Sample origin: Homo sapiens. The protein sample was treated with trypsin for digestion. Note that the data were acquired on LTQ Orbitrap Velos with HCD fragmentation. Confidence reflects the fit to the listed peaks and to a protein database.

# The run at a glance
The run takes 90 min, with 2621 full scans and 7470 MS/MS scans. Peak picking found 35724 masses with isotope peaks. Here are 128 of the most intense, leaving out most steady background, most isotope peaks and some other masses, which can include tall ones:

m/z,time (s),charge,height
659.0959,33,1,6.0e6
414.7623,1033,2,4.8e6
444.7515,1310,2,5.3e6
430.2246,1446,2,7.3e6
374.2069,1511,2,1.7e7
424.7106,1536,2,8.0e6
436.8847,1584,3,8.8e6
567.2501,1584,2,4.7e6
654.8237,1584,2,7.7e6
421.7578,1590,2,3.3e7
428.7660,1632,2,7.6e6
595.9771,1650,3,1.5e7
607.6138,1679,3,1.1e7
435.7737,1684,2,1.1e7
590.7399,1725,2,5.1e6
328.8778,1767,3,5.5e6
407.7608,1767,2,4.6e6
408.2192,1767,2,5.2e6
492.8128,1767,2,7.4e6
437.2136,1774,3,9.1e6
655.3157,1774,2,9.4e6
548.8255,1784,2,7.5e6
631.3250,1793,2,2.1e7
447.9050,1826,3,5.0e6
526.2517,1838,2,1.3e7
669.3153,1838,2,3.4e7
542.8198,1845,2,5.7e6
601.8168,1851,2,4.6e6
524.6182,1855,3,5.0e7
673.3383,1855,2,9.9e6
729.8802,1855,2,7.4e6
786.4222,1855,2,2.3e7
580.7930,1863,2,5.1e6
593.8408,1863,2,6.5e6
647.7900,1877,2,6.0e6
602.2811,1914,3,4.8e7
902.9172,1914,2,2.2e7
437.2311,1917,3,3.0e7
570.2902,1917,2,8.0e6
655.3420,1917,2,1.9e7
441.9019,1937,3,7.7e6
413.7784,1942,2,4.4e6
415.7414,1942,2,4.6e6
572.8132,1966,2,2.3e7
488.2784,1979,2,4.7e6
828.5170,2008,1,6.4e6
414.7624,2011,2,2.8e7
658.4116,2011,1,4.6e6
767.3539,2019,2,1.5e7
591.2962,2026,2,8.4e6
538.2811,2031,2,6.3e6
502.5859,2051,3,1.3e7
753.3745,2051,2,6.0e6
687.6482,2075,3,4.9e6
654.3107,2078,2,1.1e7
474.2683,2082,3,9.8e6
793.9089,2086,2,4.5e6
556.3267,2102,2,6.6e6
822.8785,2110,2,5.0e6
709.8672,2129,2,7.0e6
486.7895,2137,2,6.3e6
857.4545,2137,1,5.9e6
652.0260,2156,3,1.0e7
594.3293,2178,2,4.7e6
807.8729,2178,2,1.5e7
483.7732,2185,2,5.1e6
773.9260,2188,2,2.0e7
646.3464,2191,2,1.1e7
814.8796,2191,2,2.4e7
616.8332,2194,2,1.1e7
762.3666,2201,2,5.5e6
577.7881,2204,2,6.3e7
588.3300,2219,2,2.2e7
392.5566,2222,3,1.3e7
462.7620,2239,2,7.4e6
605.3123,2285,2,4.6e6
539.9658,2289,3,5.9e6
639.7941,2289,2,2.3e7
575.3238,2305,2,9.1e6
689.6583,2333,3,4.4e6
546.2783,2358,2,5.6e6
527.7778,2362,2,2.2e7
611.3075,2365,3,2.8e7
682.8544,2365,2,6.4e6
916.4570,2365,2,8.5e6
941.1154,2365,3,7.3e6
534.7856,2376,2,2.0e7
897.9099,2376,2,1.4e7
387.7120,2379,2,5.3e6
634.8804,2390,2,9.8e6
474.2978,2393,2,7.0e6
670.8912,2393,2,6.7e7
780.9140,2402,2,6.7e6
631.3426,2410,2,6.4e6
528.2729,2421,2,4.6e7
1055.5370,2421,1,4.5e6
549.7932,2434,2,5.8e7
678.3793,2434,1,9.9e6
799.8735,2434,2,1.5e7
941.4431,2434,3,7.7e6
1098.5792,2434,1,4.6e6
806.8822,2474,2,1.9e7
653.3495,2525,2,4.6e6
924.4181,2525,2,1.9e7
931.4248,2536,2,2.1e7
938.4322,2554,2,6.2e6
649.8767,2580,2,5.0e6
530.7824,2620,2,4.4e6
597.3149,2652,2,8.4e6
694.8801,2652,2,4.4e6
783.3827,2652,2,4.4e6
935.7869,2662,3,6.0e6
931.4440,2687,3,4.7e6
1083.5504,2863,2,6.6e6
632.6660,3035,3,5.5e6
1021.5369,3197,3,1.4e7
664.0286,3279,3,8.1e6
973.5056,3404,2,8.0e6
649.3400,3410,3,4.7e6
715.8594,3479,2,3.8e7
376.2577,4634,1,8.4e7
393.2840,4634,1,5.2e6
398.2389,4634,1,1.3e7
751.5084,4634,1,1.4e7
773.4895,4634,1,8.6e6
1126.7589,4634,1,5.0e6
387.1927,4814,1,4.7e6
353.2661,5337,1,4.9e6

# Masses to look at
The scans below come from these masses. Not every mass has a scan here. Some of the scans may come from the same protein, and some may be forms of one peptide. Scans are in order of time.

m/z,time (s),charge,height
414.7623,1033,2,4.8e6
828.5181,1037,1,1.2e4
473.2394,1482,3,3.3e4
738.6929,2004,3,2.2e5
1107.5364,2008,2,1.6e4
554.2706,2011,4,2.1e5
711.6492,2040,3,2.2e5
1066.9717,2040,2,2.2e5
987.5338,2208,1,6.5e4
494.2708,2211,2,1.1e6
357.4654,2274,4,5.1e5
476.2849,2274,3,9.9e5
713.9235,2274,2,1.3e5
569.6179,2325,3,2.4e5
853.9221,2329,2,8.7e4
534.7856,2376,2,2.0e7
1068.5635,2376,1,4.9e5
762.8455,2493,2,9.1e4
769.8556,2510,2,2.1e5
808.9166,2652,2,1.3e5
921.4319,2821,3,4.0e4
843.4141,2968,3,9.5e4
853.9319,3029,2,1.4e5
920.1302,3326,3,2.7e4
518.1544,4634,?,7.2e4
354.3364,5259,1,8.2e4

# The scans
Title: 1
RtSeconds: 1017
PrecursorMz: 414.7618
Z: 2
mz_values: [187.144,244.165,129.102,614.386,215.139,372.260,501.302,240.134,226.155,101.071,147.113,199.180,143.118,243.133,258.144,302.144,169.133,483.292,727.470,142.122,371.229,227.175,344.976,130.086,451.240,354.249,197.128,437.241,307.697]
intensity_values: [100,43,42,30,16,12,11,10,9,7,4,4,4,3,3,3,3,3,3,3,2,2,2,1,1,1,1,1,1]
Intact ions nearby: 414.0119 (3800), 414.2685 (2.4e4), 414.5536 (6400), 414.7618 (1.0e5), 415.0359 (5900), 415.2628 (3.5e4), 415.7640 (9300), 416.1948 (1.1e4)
Labelled peaks: y1 +K 147.113, y2 +P 244.165, y3 +K 372.260, y4 +E 501.302, y5 +L 614.386, y5²⁺ 307.697, y6 +L 727.470, b2 +TL 215.139, y1-H2O 129.102, y1-NH3 130.086, y2-H2O 226.155, y3-H2O 354.249, y4-H2O 483.292, b2-H2O 197.128, a2 187.144, internal LL-CO 199.180, internal LL 227.175, internal EK-H2O 240.134, internal LE 243.133, internal EK 258.144, internal LEK 371.229
Candidate peptides:
- TLLEKPK (prob. 99%)
Source protein: Caspase-7 (CASP7, P55210)

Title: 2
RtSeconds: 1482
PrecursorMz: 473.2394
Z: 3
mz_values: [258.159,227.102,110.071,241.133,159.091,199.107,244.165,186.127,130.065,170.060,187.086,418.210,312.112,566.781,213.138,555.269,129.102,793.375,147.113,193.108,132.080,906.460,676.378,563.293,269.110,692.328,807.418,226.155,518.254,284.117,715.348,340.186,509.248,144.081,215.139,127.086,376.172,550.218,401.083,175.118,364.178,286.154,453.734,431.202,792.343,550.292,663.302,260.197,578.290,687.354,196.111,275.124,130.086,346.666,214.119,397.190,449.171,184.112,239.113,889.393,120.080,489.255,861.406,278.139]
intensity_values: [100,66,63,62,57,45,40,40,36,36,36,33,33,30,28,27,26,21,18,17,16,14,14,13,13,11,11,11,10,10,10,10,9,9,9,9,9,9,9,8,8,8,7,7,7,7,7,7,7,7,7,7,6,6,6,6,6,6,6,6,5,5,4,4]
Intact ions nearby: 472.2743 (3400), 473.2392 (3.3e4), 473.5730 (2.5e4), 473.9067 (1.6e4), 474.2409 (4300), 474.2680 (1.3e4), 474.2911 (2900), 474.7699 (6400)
Labelled peaks: y1 +K 147.113, y2 +P 244.165, y3 +C(pam) 418.210, y4 +H 555.269, y4²⁺ 278.139, y5 +H 692.328, y5²⁺ 346.666, y6 +T 793.375, y6²⁺ 397.190, y7 +I 906.460, y7²⁺ 453.734, y8²⁺ +E 518.254, y9²⁺ +P 566.781, b2 +WV 286.154, y1-H2O 129.102, y1-NH3 130.086, y2-H2O 226.155, y8-H2O²⁺ 509.248, a2 258.159, internal PE-CO 199.107, internal IT 215.139, internal PE 227.102, internal TH 239.113, internal HH 275.124, internal HC(pam)-CO 284.117, internal HC(pam) 312.112, internal PEI 340.186, internal THH 376.172, internal HHC(pam) 449.171, internal ITHH 489.255, internal THHC(pam) 550.218, internal PEITH 578.290, internal PEITHH 715.348, immonium H 110.071, immonium W 159.091
Candidate peptides:
- WVPEITHHC(pam)PK (prob. 90%)
Source protein: Cell division control protein 42 homolog (CDC42, P60953)

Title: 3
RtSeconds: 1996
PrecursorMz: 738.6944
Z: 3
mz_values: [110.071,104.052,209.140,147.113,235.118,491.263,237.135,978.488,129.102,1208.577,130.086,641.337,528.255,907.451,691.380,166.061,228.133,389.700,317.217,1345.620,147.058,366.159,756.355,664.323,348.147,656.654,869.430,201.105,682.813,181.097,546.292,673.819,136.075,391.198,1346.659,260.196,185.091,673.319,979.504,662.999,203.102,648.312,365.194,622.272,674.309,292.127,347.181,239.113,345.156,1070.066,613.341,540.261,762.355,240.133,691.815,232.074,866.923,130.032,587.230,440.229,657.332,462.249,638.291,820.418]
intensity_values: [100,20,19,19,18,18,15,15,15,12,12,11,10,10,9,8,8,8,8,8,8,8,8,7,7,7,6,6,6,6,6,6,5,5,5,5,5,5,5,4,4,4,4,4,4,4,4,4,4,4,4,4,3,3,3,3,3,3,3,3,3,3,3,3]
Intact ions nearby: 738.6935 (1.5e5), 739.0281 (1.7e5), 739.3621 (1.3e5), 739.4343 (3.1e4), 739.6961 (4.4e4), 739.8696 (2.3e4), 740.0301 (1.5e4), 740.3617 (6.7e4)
Labelled peaks: y1 +K 147.113, y2 +L 260.196, y3 +G 317.217, y4 +C(pam) 491.263, y6 +SL 691.380, y7 +E 820.418, y8 +S 907.451, y9 +A 978.488, y11 +TE 1208.577, y12 +H 1345.620, y12²⁺ 673.319, b3 +MPH 366.159, b6 +VQY 756.355, b7 +I 869.430, b13²⁺ 762.355, y1-H2O 129.102, y1-NH3 130.086, y12-H2O²⁺ 664.323, b3-H2O 348.147, a2 201.105, internal HV-CO 209.140, internal VQ 228.133, internal C(pam)G 232.074, internal PH 235.118, internal HV 237.135, internal HT 239.113, internal QY 292.127, internal LC(pam)G 345.156, internal HVQ 365.194, internal VQY 391.198, internal HVQY 528.255, immonium M 104.052, immonium H 110.071, immonium Y 136.075, y12²⁺+i 673.819
Candidate peptides:
- MPHVQYIHTEASESLC(pam)GLK (prob. 90%)
Source protein: Metalloproteinase inhibitor 3 (TIMP3, P35625)

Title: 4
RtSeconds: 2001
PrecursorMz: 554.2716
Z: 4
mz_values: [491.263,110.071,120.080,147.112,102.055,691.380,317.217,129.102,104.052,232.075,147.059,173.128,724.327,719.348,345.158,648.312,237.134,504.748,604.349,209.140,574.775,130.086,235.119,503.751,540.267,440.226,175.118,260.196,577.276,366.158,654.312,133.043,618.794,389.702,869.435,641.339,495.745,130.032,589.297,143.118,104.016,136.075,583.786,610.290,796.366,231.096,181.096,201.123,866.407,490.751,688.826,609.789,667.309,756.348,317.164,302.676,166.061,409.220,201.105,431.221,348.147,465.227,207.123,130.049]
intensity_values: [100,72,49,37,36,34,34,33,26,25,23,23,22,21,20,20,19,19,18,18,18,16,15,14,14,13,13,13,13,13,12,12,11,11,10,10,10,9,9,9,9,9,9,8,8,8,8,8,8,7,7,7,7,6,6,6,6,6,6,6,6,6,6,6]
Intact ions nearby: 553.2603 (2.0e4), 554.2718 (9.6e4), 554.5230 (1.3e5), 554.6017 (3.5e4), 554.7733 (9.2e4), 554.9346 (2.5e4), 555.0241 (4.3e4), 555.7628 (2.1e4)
Same neutral mass as scan 3, at another charge and at about the same time. The peaks in common include that scan's b3, b6, b7, y1, y2, y3, y4 and y6.
Labelled peaks: y1 +K 147.112, y2 +L 260.196, y3 +G 317.217, y4 +C(pam) 491.263, y5 +L 604.349, y5²⁺ 302.676, y6 +S 691.380, b3 +MPH 366.158, b4 +V 465.227, b6 +QY 756.348, b7 +I 869.435, b8²⁺ +H 503.751, b10²⁺ +TE 618.794, b11²⁺ +A 654.312, y1-H2O 129.102, y1-NH3 130.086, b3-H2O 348.147, b10-H2O²⁺ 609.789, b12-H2O²⁺ 688.826, a2 201.105, internal SL-CO 173.128, internal SL 201.123, internal PH-CO 207.123, internal HV-CO 209.140, internal TE 231.096, internal C(pam)G 232.075, internal PH 235.119, internal HV 237.134, internal LC(pam)G 345.158, immonium E 102.055, immonium M 104.052, immonium H 110.071, immonium Y 136.075, b10-H2O²⁺+i 610.290
Candidate peptides:
- MPHVQYIHTEASESLC(pam)GLK (prob. 90%)
Source protein: Metalloproteinase inhibitor 3 (TIMP3, P35625)

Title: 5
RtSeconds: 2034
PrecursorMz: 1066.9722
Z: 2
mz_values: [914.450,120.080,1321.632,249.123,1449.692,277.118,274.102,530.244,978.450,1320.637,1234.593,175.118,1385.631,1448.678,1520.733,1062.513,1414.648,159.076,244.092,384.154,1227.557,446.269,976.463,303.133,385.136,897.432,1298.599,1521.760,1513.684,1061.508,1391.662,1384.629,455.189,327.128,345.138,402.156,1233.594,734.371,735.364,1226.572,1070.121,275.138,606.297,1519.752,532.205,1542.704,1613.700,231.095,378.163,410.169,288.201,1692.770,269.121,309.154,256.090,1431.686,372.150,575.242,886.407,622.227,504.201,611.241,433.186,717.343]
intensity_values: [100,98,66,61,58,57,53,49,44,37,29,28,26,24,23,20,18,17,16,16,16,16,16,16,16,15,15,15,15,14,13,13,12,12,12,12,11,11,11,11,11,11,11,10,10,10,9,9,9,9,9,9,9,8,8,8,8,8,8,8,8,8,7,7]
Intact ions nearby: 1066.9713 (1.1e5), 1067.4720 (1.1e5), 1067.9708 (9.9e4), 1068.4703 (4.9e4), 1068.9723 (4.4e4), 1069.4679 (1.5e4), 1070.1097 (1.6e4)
Labelled peaks: y1 +R 175.118, y2 +L 288.201, y4 +SA 446.269, y5 +C(cam) 606.297, y6 +Q 734.371, y8 +PM(ox) 978.450, y10 +TF 1226.572, y12 +SA 1384.629, b2 +FE 277.118, b3 +T 378.163, y6-NH3 717.343, y8-CH4SO 914.450, y11-CH4SO 1233.594, y12-CH4SO 1320.637, y13-CH4SO 1391.662, b5-H2O 532.205, a2 249.123, internal GDA 244.092, internal TGD-H2O 256.090, internal TGD 274.102, internal TGDA 345.138, immonium F 120.080
Candidate peptides:
- FETGDAGASATFPM(ox)QC(cam)SALR (prob. 98%)
Source protein: Eukaryotic translation initiation factor 5A-1 (EIF5A, P63241) (or a close relative)

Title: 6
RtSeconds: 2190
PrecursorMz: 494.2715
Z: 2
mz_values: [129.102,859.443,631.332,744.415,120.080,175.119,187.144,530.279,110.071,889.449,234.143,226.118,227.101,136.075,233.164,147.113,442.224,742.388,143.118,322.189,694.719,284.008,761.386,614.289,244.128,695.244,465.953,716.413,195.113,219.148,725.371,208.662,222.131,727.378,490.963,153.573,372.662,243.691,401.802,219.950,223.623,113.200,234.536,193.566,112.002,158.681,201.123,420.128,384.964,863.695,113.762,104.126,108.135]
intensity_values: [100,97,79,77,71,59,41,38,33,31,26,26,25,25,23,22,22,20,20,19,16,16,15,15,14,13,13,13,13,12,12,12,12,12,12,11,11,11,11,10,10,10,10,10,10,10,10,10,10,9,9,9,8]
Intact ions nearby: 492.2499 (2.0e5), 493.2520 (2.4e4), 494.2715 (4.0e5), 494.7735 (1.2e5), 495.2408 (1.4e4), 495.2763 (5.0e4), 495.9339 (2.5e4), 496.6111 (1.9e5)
Labelled peaks: y1 +R 175.119, y2 +F 322.189, y4 +AH 530.279, y5 +T 631.332, y6 +L 744.415, y7 +D 859.443, b2 +KD 244.128, y3-NH3 442.224, b2-H2O 226.118, b2-NH3 227.101, immonium H 110.071, immonium F 120.080
Candidate peptides:
- KDLTAHFR (prob. 99%)
Source protein: Caspase-7 (CASP7, P55210)

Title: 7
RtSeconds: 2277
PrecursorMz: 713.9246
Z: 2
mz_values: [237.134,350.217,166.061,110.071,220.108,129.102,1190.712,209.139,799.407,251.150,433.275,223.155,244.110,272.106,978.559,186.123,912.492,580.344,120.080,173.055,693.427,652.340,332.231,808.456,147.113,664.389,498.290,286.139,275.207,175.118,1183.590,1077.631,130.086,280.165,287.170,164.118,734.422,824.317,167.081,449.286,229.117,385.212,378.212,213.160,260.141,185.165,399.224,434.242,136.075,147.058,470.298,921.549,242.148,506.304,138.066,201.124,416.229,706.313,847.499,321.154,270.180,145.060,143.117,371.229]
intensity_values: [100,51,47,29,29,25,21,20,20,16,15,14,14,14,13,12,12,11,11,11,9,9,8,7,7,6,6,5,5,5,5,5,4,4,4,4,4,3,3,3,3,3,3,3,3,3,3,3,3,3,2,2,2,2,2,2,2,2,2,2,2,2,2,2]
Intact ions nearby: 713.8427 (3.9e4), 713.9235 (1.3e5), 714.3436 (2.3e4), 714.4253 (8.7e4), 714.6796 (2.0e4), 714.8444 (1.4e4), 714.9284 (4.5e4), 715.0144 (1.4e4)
Labelled peaks: y1 +K 147.113, y2 +K 275.207, y3 +G 332.231, y4 +T 433.275, y5 +F 580.344, y6 +I 693.427, y7 +D 808.456, y9 +GI 978.559, y10 +V 1077.631, y11 +L 1190.712, y12²⁺ +H 664.389, b2 +VH 237.134, b3 +L 350.217, b4 +V 449.286, b5 +G 506.304, b7 +ID 734.422, b8 +I 847.499, y1-H2O 129.102, y1-NH3 130.086, a2 209.139, internal LV-CO 185.165, internal GK 186.123, internal ID-CO 201.124, internal LV 213.160, internal HL-CO 223.155, internal ID 229.117, internal HL 251.150, internal LVG 270.180, internal GID 286.139, internal TGK 287.170, internal GIDI 399.224, internal FTGK 434.242, immonium H 110.071, immonium F 120.080
Candidate peptides:
- VHLVGIDIFTGKK (prob. 99%)
Source protein: Eukaryotic translation initiation factor 5A-1 (EIF5A, P63241) (or a close relative)

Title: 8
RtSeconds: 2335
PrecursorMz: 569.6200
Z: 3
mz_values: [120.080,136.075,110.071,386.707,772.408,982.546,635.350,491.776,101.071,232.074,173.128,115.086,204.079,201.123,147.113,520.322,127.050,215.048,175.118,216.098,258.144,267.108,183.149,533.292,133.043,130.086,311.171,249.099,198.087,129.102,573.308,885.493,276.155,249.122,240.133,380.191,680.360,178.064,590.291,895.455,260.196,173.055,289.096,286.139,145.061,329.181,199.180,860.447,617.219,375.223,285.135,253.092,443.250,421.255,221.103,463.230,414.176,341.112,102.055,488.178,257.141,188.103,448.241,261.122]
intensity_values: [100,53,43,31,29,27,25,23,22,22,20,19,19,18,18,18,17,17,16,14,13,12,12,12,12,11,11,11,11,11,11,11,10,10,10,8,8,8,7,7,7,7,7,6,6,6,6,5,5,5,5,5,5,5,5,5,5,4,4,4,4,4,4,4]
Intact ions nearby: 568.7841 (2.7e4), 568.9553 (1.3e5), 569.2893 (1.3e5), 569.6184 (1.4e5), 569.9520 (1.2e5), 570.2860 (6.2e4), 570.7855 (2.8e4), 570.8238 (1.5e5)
Labelled peaks: y1 +K 147.113, y2 +E 276.155, y3 +V 375.223, y5 +GT 533.292, y6 +F 680.360, y8 +SQ 895.455, y10²⁺ +HF 590.291, b2 +GD 173.055, b3 +L 286.139, y1-H2O 129.102, y1-NH3 130.086, a2 145.061, a3 258.144, internal IEH 380.191, internal EHF 414.176, immonium Q 101.071, immonium E 102.055, immonium H 110.071, immonium F 120.080
Candidate peptides:
- GDLIEHFSQFGTVEK (prob. 98%)
Source protein: Heterogeneous nuclear ribonucleoprotein A0 (HNRNPA0, Q13151)

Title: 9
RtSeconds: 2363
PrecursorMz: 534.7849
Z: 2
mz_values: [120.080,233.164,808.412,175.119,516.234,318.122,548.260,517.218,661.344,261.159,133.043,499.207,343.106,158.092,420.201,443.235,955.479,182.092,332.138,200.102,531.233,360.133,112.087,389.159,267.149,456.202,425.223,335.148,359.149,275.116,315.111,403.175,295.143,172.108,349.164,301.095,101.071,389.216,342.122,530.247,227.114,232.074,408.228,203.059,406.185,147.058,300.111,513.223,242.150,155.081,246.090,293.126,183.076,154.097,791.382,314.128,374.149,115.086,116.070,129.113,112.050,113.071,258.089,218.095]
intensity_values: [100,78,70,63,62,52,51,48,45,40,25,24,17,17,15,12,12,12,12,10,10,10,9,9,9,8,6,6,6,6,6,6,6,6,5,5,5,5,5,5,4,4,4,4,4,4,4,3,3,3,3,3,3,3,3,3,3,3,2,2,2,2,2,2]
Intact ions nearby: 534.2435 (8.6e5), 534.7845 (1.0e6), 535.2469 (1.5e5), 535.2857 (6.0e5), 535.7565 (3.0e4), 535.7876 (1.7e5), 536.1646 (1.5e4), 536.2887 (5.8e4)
Labelled peaks: y1 +R 175.119, y2 +C(pam) 349.164, y3 +A 420.201, y4 +Q 548.260, y5 +I 661.344, y6 +F 808.412, y7 +F 955.479, b2 +LF 261.159, b3 +F 408.228, y1-NH3 158.092, y2-NH3 332.138, y3-NH3 403.175, y4-H2O 530.247, y4-NH3 531.233, y6-NH3 791.382, a2 233.164, internal QA-CO 172.108, internal QA 200.102, internal AC(pam)-CO 218.095, internal IQ 242.150, internal AC(pam) 246.090, internal FF-CO 267.149, internal FF 295.143, internal QAC(pam) 374.149, internal FIQ 389.216, immonium Q 101.071, immonium R-NH3 112.087, immonium F 120.080, immonium R 129.113
Candidate peptides:
- LFFIQAC(pam)R (prob. 90%)
Source protein: Caspase-7 (CASP7, P55210)

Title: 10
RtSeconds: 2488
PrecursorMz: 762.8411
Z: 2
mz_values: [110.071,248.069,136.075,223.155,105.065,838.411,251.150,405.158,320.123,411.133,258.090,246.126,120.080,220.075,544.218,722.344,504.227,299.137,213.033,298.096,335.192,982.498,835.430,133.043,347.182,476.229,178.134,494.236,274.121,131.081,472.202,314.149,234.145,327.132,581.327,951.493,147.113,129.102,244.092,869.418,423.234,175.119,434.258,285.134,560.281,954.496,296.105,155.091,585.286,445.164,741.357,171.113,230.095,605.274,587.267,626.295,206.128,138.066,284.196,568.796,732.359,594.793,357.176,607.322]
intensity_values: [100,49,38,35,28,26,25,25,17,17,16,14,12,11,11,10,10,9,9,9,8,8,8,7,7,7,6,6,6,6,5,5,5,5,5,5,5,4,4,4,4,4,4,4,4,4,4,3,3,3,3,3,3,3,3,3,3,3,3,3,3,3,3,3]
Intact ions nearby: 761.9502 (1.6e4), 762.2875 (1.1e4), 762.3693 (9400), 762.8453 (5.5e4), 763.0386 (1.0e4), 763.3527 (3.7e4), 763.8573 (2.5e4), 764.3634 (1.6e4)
Labelled peaks: y1 +K 147.113, y2 +S 234.145, y3 +T 335.192, y4 +V 434.258, y5 +F 581.327, y6 +C(cam) 741.357, y7 +P 838.411, y8 +L 951.493, b2 +SC(cam) 248.069, b3 +Y 411.133, y1-H2O 129.102, a2 220.075, internal PC(cam)F 405.158, internal PC(cam)FV 504.227, internal PC(cam)FVT 605.274, immonium F 120.080, immonium C(cam) 133.043, immonium Y 136.075
Candidate peptides:
- SC(cam)YYLPC(cam)FVTSK (prob. 90%)
Source protein: Metalloproteinase inhibitor 3 (TIMP3, P35625)

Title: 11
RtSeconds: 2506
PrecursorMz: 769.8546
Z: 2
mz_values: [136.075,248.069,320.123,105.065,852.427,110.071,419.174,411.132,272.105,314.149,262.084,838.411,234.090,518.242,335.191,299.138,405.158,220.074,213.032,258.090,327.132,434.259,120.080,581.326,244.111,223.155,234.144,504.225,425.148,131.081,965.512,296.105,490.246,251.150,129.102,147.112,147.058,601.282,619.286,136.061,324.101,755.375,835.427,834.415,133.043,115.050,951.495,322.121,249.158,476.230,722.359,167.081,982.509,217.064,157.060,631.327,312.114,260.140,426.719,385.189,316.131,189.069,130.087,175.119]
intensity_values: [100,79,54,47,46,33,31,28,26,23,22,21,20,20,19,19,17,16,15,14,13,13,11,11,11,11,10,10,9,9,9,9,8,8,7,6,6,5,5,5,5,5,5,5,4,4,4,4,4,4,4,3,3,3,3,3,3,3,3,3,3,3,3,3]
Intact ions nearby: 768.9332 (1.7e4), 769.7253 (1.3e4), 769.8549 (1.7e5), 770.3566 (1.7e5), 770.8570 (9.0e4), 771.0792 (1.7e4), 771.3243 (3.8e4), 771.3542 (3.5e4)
Compared with scan 10, this peptide measures about 14.03 Da heavier. Shared peaks include that scan's b2, b3, y1, y2, y3, y4 and y5. Moved by the same mass: scan 10's y6 to 755.375, y7 to 852.427, y8 to 965.512.
Labelled peaks: y1 +K 147.112, y2 +S 234.144, y3 +T 335.191, y4 +V 434.259, y5 +F 581.326, y6 +C(pam) 755.375, y7 +P 852.427, y7²⁺ 426.719, y8 +L 965.512, b2 +SC(cam) 248.069, b3 +Y 411.132, y1-H2O 129.102, y1-NH3 130.087, y7-H2O 834.415, a2 220.074, internal LPC(pam) 385.189, internal PC(pam)F 419.174, internal PC(pam)FV 518.242, internal PC(pam)FVT 619.286, immonium F 120.080, immonium C(cam) 133.043, immonium Y 136.075
Candidate peptides:
- SC(cam)YYLPC(pam)FVTSK (prob. 90%)
Source protein: Metalloproteinase inhibitor 3 (TIMP3, P35625)

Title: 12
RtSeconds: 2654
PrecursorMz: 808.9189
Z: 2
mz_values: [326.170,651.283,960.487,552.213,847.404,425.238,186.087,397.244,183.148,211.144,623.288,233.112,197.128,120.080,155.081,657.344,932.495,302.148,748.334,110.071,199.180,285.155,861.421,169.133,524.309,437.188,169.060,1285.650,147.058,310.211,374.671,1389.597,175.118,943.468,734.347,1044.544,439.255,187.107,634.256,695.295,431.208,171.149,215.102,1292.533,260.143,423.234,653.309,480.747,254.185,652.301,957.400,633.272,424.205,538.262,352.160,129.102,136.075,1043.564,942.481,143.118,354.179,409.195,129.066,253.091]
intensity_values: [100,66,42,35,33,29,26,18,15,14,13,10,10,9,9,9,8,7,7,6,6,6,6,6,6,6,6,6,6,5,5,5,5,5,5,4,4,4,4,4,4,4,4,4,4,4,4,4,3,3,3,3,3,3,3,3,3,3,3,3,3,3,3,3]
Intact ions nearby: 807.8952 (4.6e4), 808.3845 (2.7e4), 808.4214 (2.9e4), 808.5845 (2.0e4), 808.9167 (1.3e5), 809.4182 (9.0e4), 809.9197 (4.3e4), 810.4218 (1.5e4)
Labelled peaks: y2 +VD 233.112, y6 657.344, b4 437.188, b5 +D 552.213, b6 +V 651.283, b7 +P 748.334, b7²⁺ 374.671, b8 +V 847.404, b8²⁺ 424.205, b9 +I 960.487, b9²⁺ 480.747, b12 +PLD 1285.650, y2-H2O 215.102, b6-H2O 633.272, b6-NH3 634.256, b9-H2O 942.481, b9-NH3 943.468, a4 409.195, a6 623.288, a9 932.495, internal PVI 310.211, internal PLD 326.170, internal HDV 352.160, internal PLDV 425.238, internal IPLD 439.255, internal PLDVV 524.309, immonium H 110.071
Candidate peptides:
- GNQHDVPVIPLDVVD (prob. 98%)
Source protein: Caspase-6 (CASP6, P55212)

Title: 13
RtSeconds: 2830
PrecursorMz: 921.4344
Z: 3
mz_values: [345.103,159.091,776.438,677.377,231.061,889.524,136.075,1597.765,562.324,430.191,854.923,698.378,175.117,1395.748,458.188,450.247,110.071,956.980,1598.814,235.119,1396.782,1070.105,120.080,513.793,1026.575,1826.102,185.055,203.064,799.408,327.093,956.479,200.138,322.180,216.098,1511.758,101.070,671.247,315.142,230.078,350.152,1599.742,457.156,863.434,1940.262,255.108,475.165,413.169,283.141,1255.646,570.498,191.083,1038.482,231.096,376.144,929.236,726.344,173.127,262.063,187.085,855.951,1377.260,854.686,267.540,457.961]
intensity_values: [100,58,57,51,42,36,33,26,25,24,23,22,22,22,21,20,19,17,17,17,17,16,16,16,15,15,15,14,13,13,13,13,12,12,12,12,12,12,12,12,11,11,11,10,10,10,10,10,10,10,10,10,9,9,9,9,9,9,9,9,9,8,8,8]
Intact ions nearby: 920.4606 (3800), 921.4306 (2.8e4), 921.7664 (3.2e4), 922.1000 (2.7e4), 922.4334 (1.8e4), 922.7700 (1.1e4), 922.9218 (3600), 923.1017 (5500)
Labelled peaks: y1 +R 175.117, y3 +QF 450.247, y5 +NI 677.377, y6 +V 776.438, y7 +L 889.524, y8 +H 1026.575, y8²⁺ 513.793, y9²⁺ +P 562.324, y12 +GSQ 1395.748, y12²⁺ 698.378, y14²⁺ +SD 799.408, y15²⁺ +Q 863.434, y16²⁺ +W 956.479, b2 +DD 231.061, b3 +N 345.103, b4 +L 458.188, y15-NH3²⁺ 854.923, b3-H2O 327.093, b6-NH3 671.247, a2 203.064, a4 430.191, internal QS 216.098, internal DN 230.078, internal ET 231.096, internal PH 235.119, internal YW 350.152, immonium Q 101.070, immonium H 110.071, immonium F 120.080, immonium Y 136.075, immonium W 159.091, y16²⁺+i 956.980
Candidate peptides:
- DDNLETYWQSDGSQPHLVNIQFR (prob. 99%)
Source protein: Anaphase-promoting complex subunit 10 (ANAPC10, Q9UM13)

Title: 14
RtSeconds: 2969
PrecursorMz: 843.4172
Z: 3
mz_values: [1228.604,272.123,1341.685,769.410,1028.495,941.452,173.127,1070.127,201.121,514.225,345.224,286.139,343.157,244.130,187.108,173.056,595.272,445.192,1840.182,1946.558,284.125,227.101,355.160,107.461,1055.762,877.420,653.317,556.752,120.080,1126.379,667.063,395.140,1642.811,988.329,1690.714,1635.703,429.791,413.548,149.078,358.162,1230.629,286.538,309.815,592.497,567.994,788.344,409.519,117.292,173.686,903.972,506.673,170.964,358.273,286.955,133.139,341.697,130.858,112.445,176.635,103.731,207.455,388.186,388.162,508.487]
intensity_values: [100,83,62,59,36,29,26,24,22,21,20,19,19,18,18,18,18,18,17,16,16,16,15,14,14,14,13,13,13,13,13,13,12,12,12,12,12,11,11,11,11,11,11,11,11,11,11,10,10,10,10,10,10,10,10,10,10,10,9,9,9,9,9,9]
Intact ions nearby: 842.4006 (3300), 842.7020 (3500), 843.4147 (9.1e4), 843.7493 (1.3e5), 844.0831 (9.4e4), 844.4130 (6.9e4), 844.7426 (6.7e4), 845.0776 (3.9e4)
Labelled peaks: y3 +IGR 345.224, y6 +HC(pam)I 769.410, y8 +GD 941.452, y9 +S 1028.495, y11 +SL 1228.604, y12 +I 1341.685, y15 +DSV 1642.811, b2 +DG 173.056, b3 +V 272.123, b4 +A 343.157, y16-H2O²⁺ 877.420, a3 244.130, internal SI-CO 173.127, internal VS 187.108, internal SI 201.121, internal VAD 286.139, internal SIED 445.192
Candidate peptides:
- DGVADVSIEDSVISLSGDHC(pam)IIGR (prob. 40%)
Source protein: Superoxide dismutase [Cu-Zn] (SOD1, P00441), if the peptide is right

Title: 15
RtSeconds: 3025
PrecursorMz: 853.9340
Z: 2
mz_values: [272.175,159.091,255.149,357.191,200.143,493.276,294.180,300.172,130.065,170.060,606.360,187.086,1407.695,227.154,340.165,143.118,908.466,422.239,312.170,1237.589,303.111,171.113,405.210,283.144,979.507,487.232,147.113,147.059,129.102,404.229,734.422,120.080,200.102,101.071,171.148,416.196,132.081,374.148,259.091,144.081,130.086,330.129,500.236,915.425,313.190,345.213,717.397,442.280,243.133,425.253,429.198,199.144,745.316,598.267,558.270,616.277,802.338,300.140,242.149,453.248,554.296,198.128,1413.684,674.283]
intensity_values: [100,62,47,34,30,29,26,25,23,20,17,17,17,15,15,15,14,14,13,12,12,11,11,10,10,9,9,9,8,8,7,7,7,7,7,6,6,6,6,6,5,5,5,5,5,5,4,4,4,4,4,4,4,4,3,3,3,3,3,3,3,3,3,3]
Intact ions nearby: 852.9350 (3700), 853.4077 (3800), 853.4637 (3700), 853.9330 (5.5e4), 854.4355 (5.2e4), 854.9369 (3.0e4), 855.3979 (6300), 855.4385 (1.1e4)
Labelled peaks: y1 +K 147.113, y2 +F 294.180, y3 +Q 422.239, y4 +A 493.276, y5 +L 606.360, y6 +Q 734.422, y7 +C(pam) 908.466, y8 +A 979.507, y10 +EE 1237.589, y12 +GL 1407.695, b2 +WL 300.172, b3 +G 357.191, b12 1413.684, y1-H2O 129.102, y1-NH3 130.086, y3-H2O 404.229, y3-NH3 405.210, y6-NH3 717.397, a2 272.175, internal LG-CO 143.118, internal LG 171.113, internal AQ 200.102, internal QL 242.149, internal LE 243.133, internal EE 259.091, internal C(pam)Q 303.111, internal QLA 313.190, internal EEA 330.129, internal AC(pam)Q 374.148, internal C(pam)QL 416.196, internal GLEE 429.198, internal AC(pam)QL 487.232, immonium Q 101.071, immonium F 120.080, immonium W 159.091
Candidate peptides:
- WLGLEEAC(pam)QLAQFK (prob. 90%)
Source protein: Bis(5'-nucleosyl)-tetraphosphatase [asymmetrical] (NUDT2, P50583)

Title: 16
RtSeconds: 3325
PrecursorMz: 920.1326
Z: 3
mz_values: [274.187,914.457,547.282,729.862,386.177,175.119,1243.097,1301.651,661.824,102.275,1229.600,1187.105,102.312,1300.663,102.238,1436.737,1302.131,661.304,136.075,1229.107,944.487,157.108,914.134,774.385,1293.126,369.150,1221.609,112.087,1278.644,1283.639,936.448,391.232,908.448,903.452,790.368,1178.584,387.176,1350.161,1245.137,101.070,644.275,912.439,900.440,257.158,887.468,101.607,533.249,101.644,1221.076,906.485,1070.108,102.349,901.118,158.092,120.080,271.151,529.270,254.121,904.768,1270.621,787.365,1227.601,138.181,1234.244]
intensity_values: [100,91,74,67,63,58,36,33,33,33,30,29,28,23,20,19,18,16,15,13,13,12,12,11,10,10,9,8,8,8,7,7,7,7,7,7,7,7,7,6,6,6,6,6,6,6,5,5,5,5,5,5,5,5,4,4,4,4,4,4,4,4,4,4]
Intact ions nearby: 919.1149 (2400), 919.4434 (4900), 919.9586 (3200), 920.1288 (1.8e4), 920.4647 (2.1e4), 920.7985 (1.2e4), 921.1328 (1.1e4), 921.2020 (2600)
Labelled peaks: y1 +R 175.119, y2 +V 274.187, y5 +SGE 547.282, y7 +QD 790.368, y8 +L 903.452, y13 1436.737, y14²⁺ +D(na) 787.365, y17²⁺ +GIQ 936.448, y21²⁺ 1187.105, y23²⁺ +ND 1301.651, b2 +RN 271.151, b3 +D 386.177, b4 +F 533.249, b5 +Q 661.304, b6 +L 774.385, b7 +I 887.468, b8 +G 944.487, b11²⁺ +IQD(na) 661.824, b21²⁺ 1178.584, b22²⁺ +E 1243.097, y1-H2O 157.108, y1-NH3 158.092, y2-NH3 257.158, y5-H2O 529.270, y7-NH3²⁺ 387.176, y23-NH3²⁺ 1293.126, b2-NH3 254.121, b3-NH3 369.150, b5-NH3 644.275, b23-H2O²⁺ 1283.639, parent-H2O³⁺ 914.134, parent-NH3³⁺ 914.457, immonium Q 101.070, immonium R-NH3 112.087, immonium F 120.080, immonium Y 136.075
Candidate peptides:
- RNDFQLIGIQDGYLSLLQDSGEVR with a sodium ion in place of a proton (+21.982 Da) (unlocalised) (prob. 90%)
Source protein: Eukaryotic translation initiation factor 5A-1 (EIF5A, P63241)

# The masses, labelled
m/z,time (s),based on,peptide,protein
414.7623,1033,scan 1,TLLEKPK,CASP7
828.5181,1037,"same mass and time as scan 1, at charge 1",TLLEKPK,CASP7
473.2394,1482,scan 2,WVPEITHHC(pam)PK,CDC42
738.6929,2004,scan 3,MPHVQYIHTEASESLC(pam)GLK,TIMP3
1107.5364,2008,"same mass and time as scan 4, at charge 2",MPHVQYIHTEASESLC(pam)GLK,TIMP3
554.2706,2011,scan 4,MPHVQYIHTEASESLC(pam)GLK,TIMP3
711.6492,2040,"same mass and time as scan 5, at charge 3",FETGDAGASATFPM(ox)QC(cam)SALR,EIF5A (or a close relative)
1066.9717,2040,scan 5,FETGDAGASATFPM(ox)QC(cam)SALR,EIF5A (or a close relative)
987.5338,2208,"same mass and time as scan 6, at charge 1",KDLTAHFR,CASP7
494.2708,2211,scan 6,KDLTAHFR,CASP7
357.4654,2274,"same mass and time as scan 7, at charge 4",VHLVGIDIFTGKK,EIF5A (or a close relative)
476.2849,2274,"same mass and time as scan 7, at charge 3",VHLVGIDIFTGKK,EIF5A (or a close relative)
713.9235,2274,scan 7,VHLVGIDIFTGKK,EIF5A (or a close relative)
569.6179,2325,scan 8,GDLIEHFSQFGTVEK,HNRNPA0
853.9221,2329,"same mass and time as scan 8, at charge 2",GDLIEHFSQFGTVEK,HNRNPA0
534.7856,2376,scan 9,LFFIQAC(pam)R,CASP7
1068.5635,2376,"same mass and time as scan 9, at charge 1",LFFIQAC(pam)R,CASP7
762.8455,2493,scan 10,SC(cam)YYLPC(cam)FVTSK,TIMP3
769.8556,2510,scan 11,SC(cam)YYLPC(pam)FVTSK,TIMP3
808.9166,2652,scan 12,GNQHDVPVIPLDVVD,CASP6
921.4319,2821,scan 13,DDNLETYWQSDGSQPHLVNIQFR,ANAPC10
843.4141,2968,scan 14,DGVADVSIEDSVISLSGDHC(pam)IIGR (only a guess),"SOD1, if the peptide is right"
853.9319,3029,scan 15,WLGLEEAC(pam)QLAQFK,NUDT2
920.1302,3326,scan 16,RNDFQLIGIQDGYLSLLQDSGEVR with a sodium ion in place of a proton (+21.982 Da); the site is not settled,EIF5A
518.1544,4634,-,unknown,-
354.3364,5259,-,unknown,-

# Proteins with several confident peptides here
- Scans 1, 6 and 9: 3 peptides of Caspase-7 (CASP7, P55210). These scans cover residues 160-167 and 173-187 of its 303 residues.
- Scans 3, 4, 10 and 11: 2 peptides of Metalloproteinase inhibitor 3 (TIMP3, P35625). These scans cover residues 76-94 and 149-160 of its 211 residues.
- Scans 5, 7 and 16: 3 peptides of Eukaryotic translation initiation factor 5A-1 (EIF5A, P63241). These scans cover residues 7-26, 56-68 and 86-109 of its 154 residues. 2 of the peptides could also come from a close relative.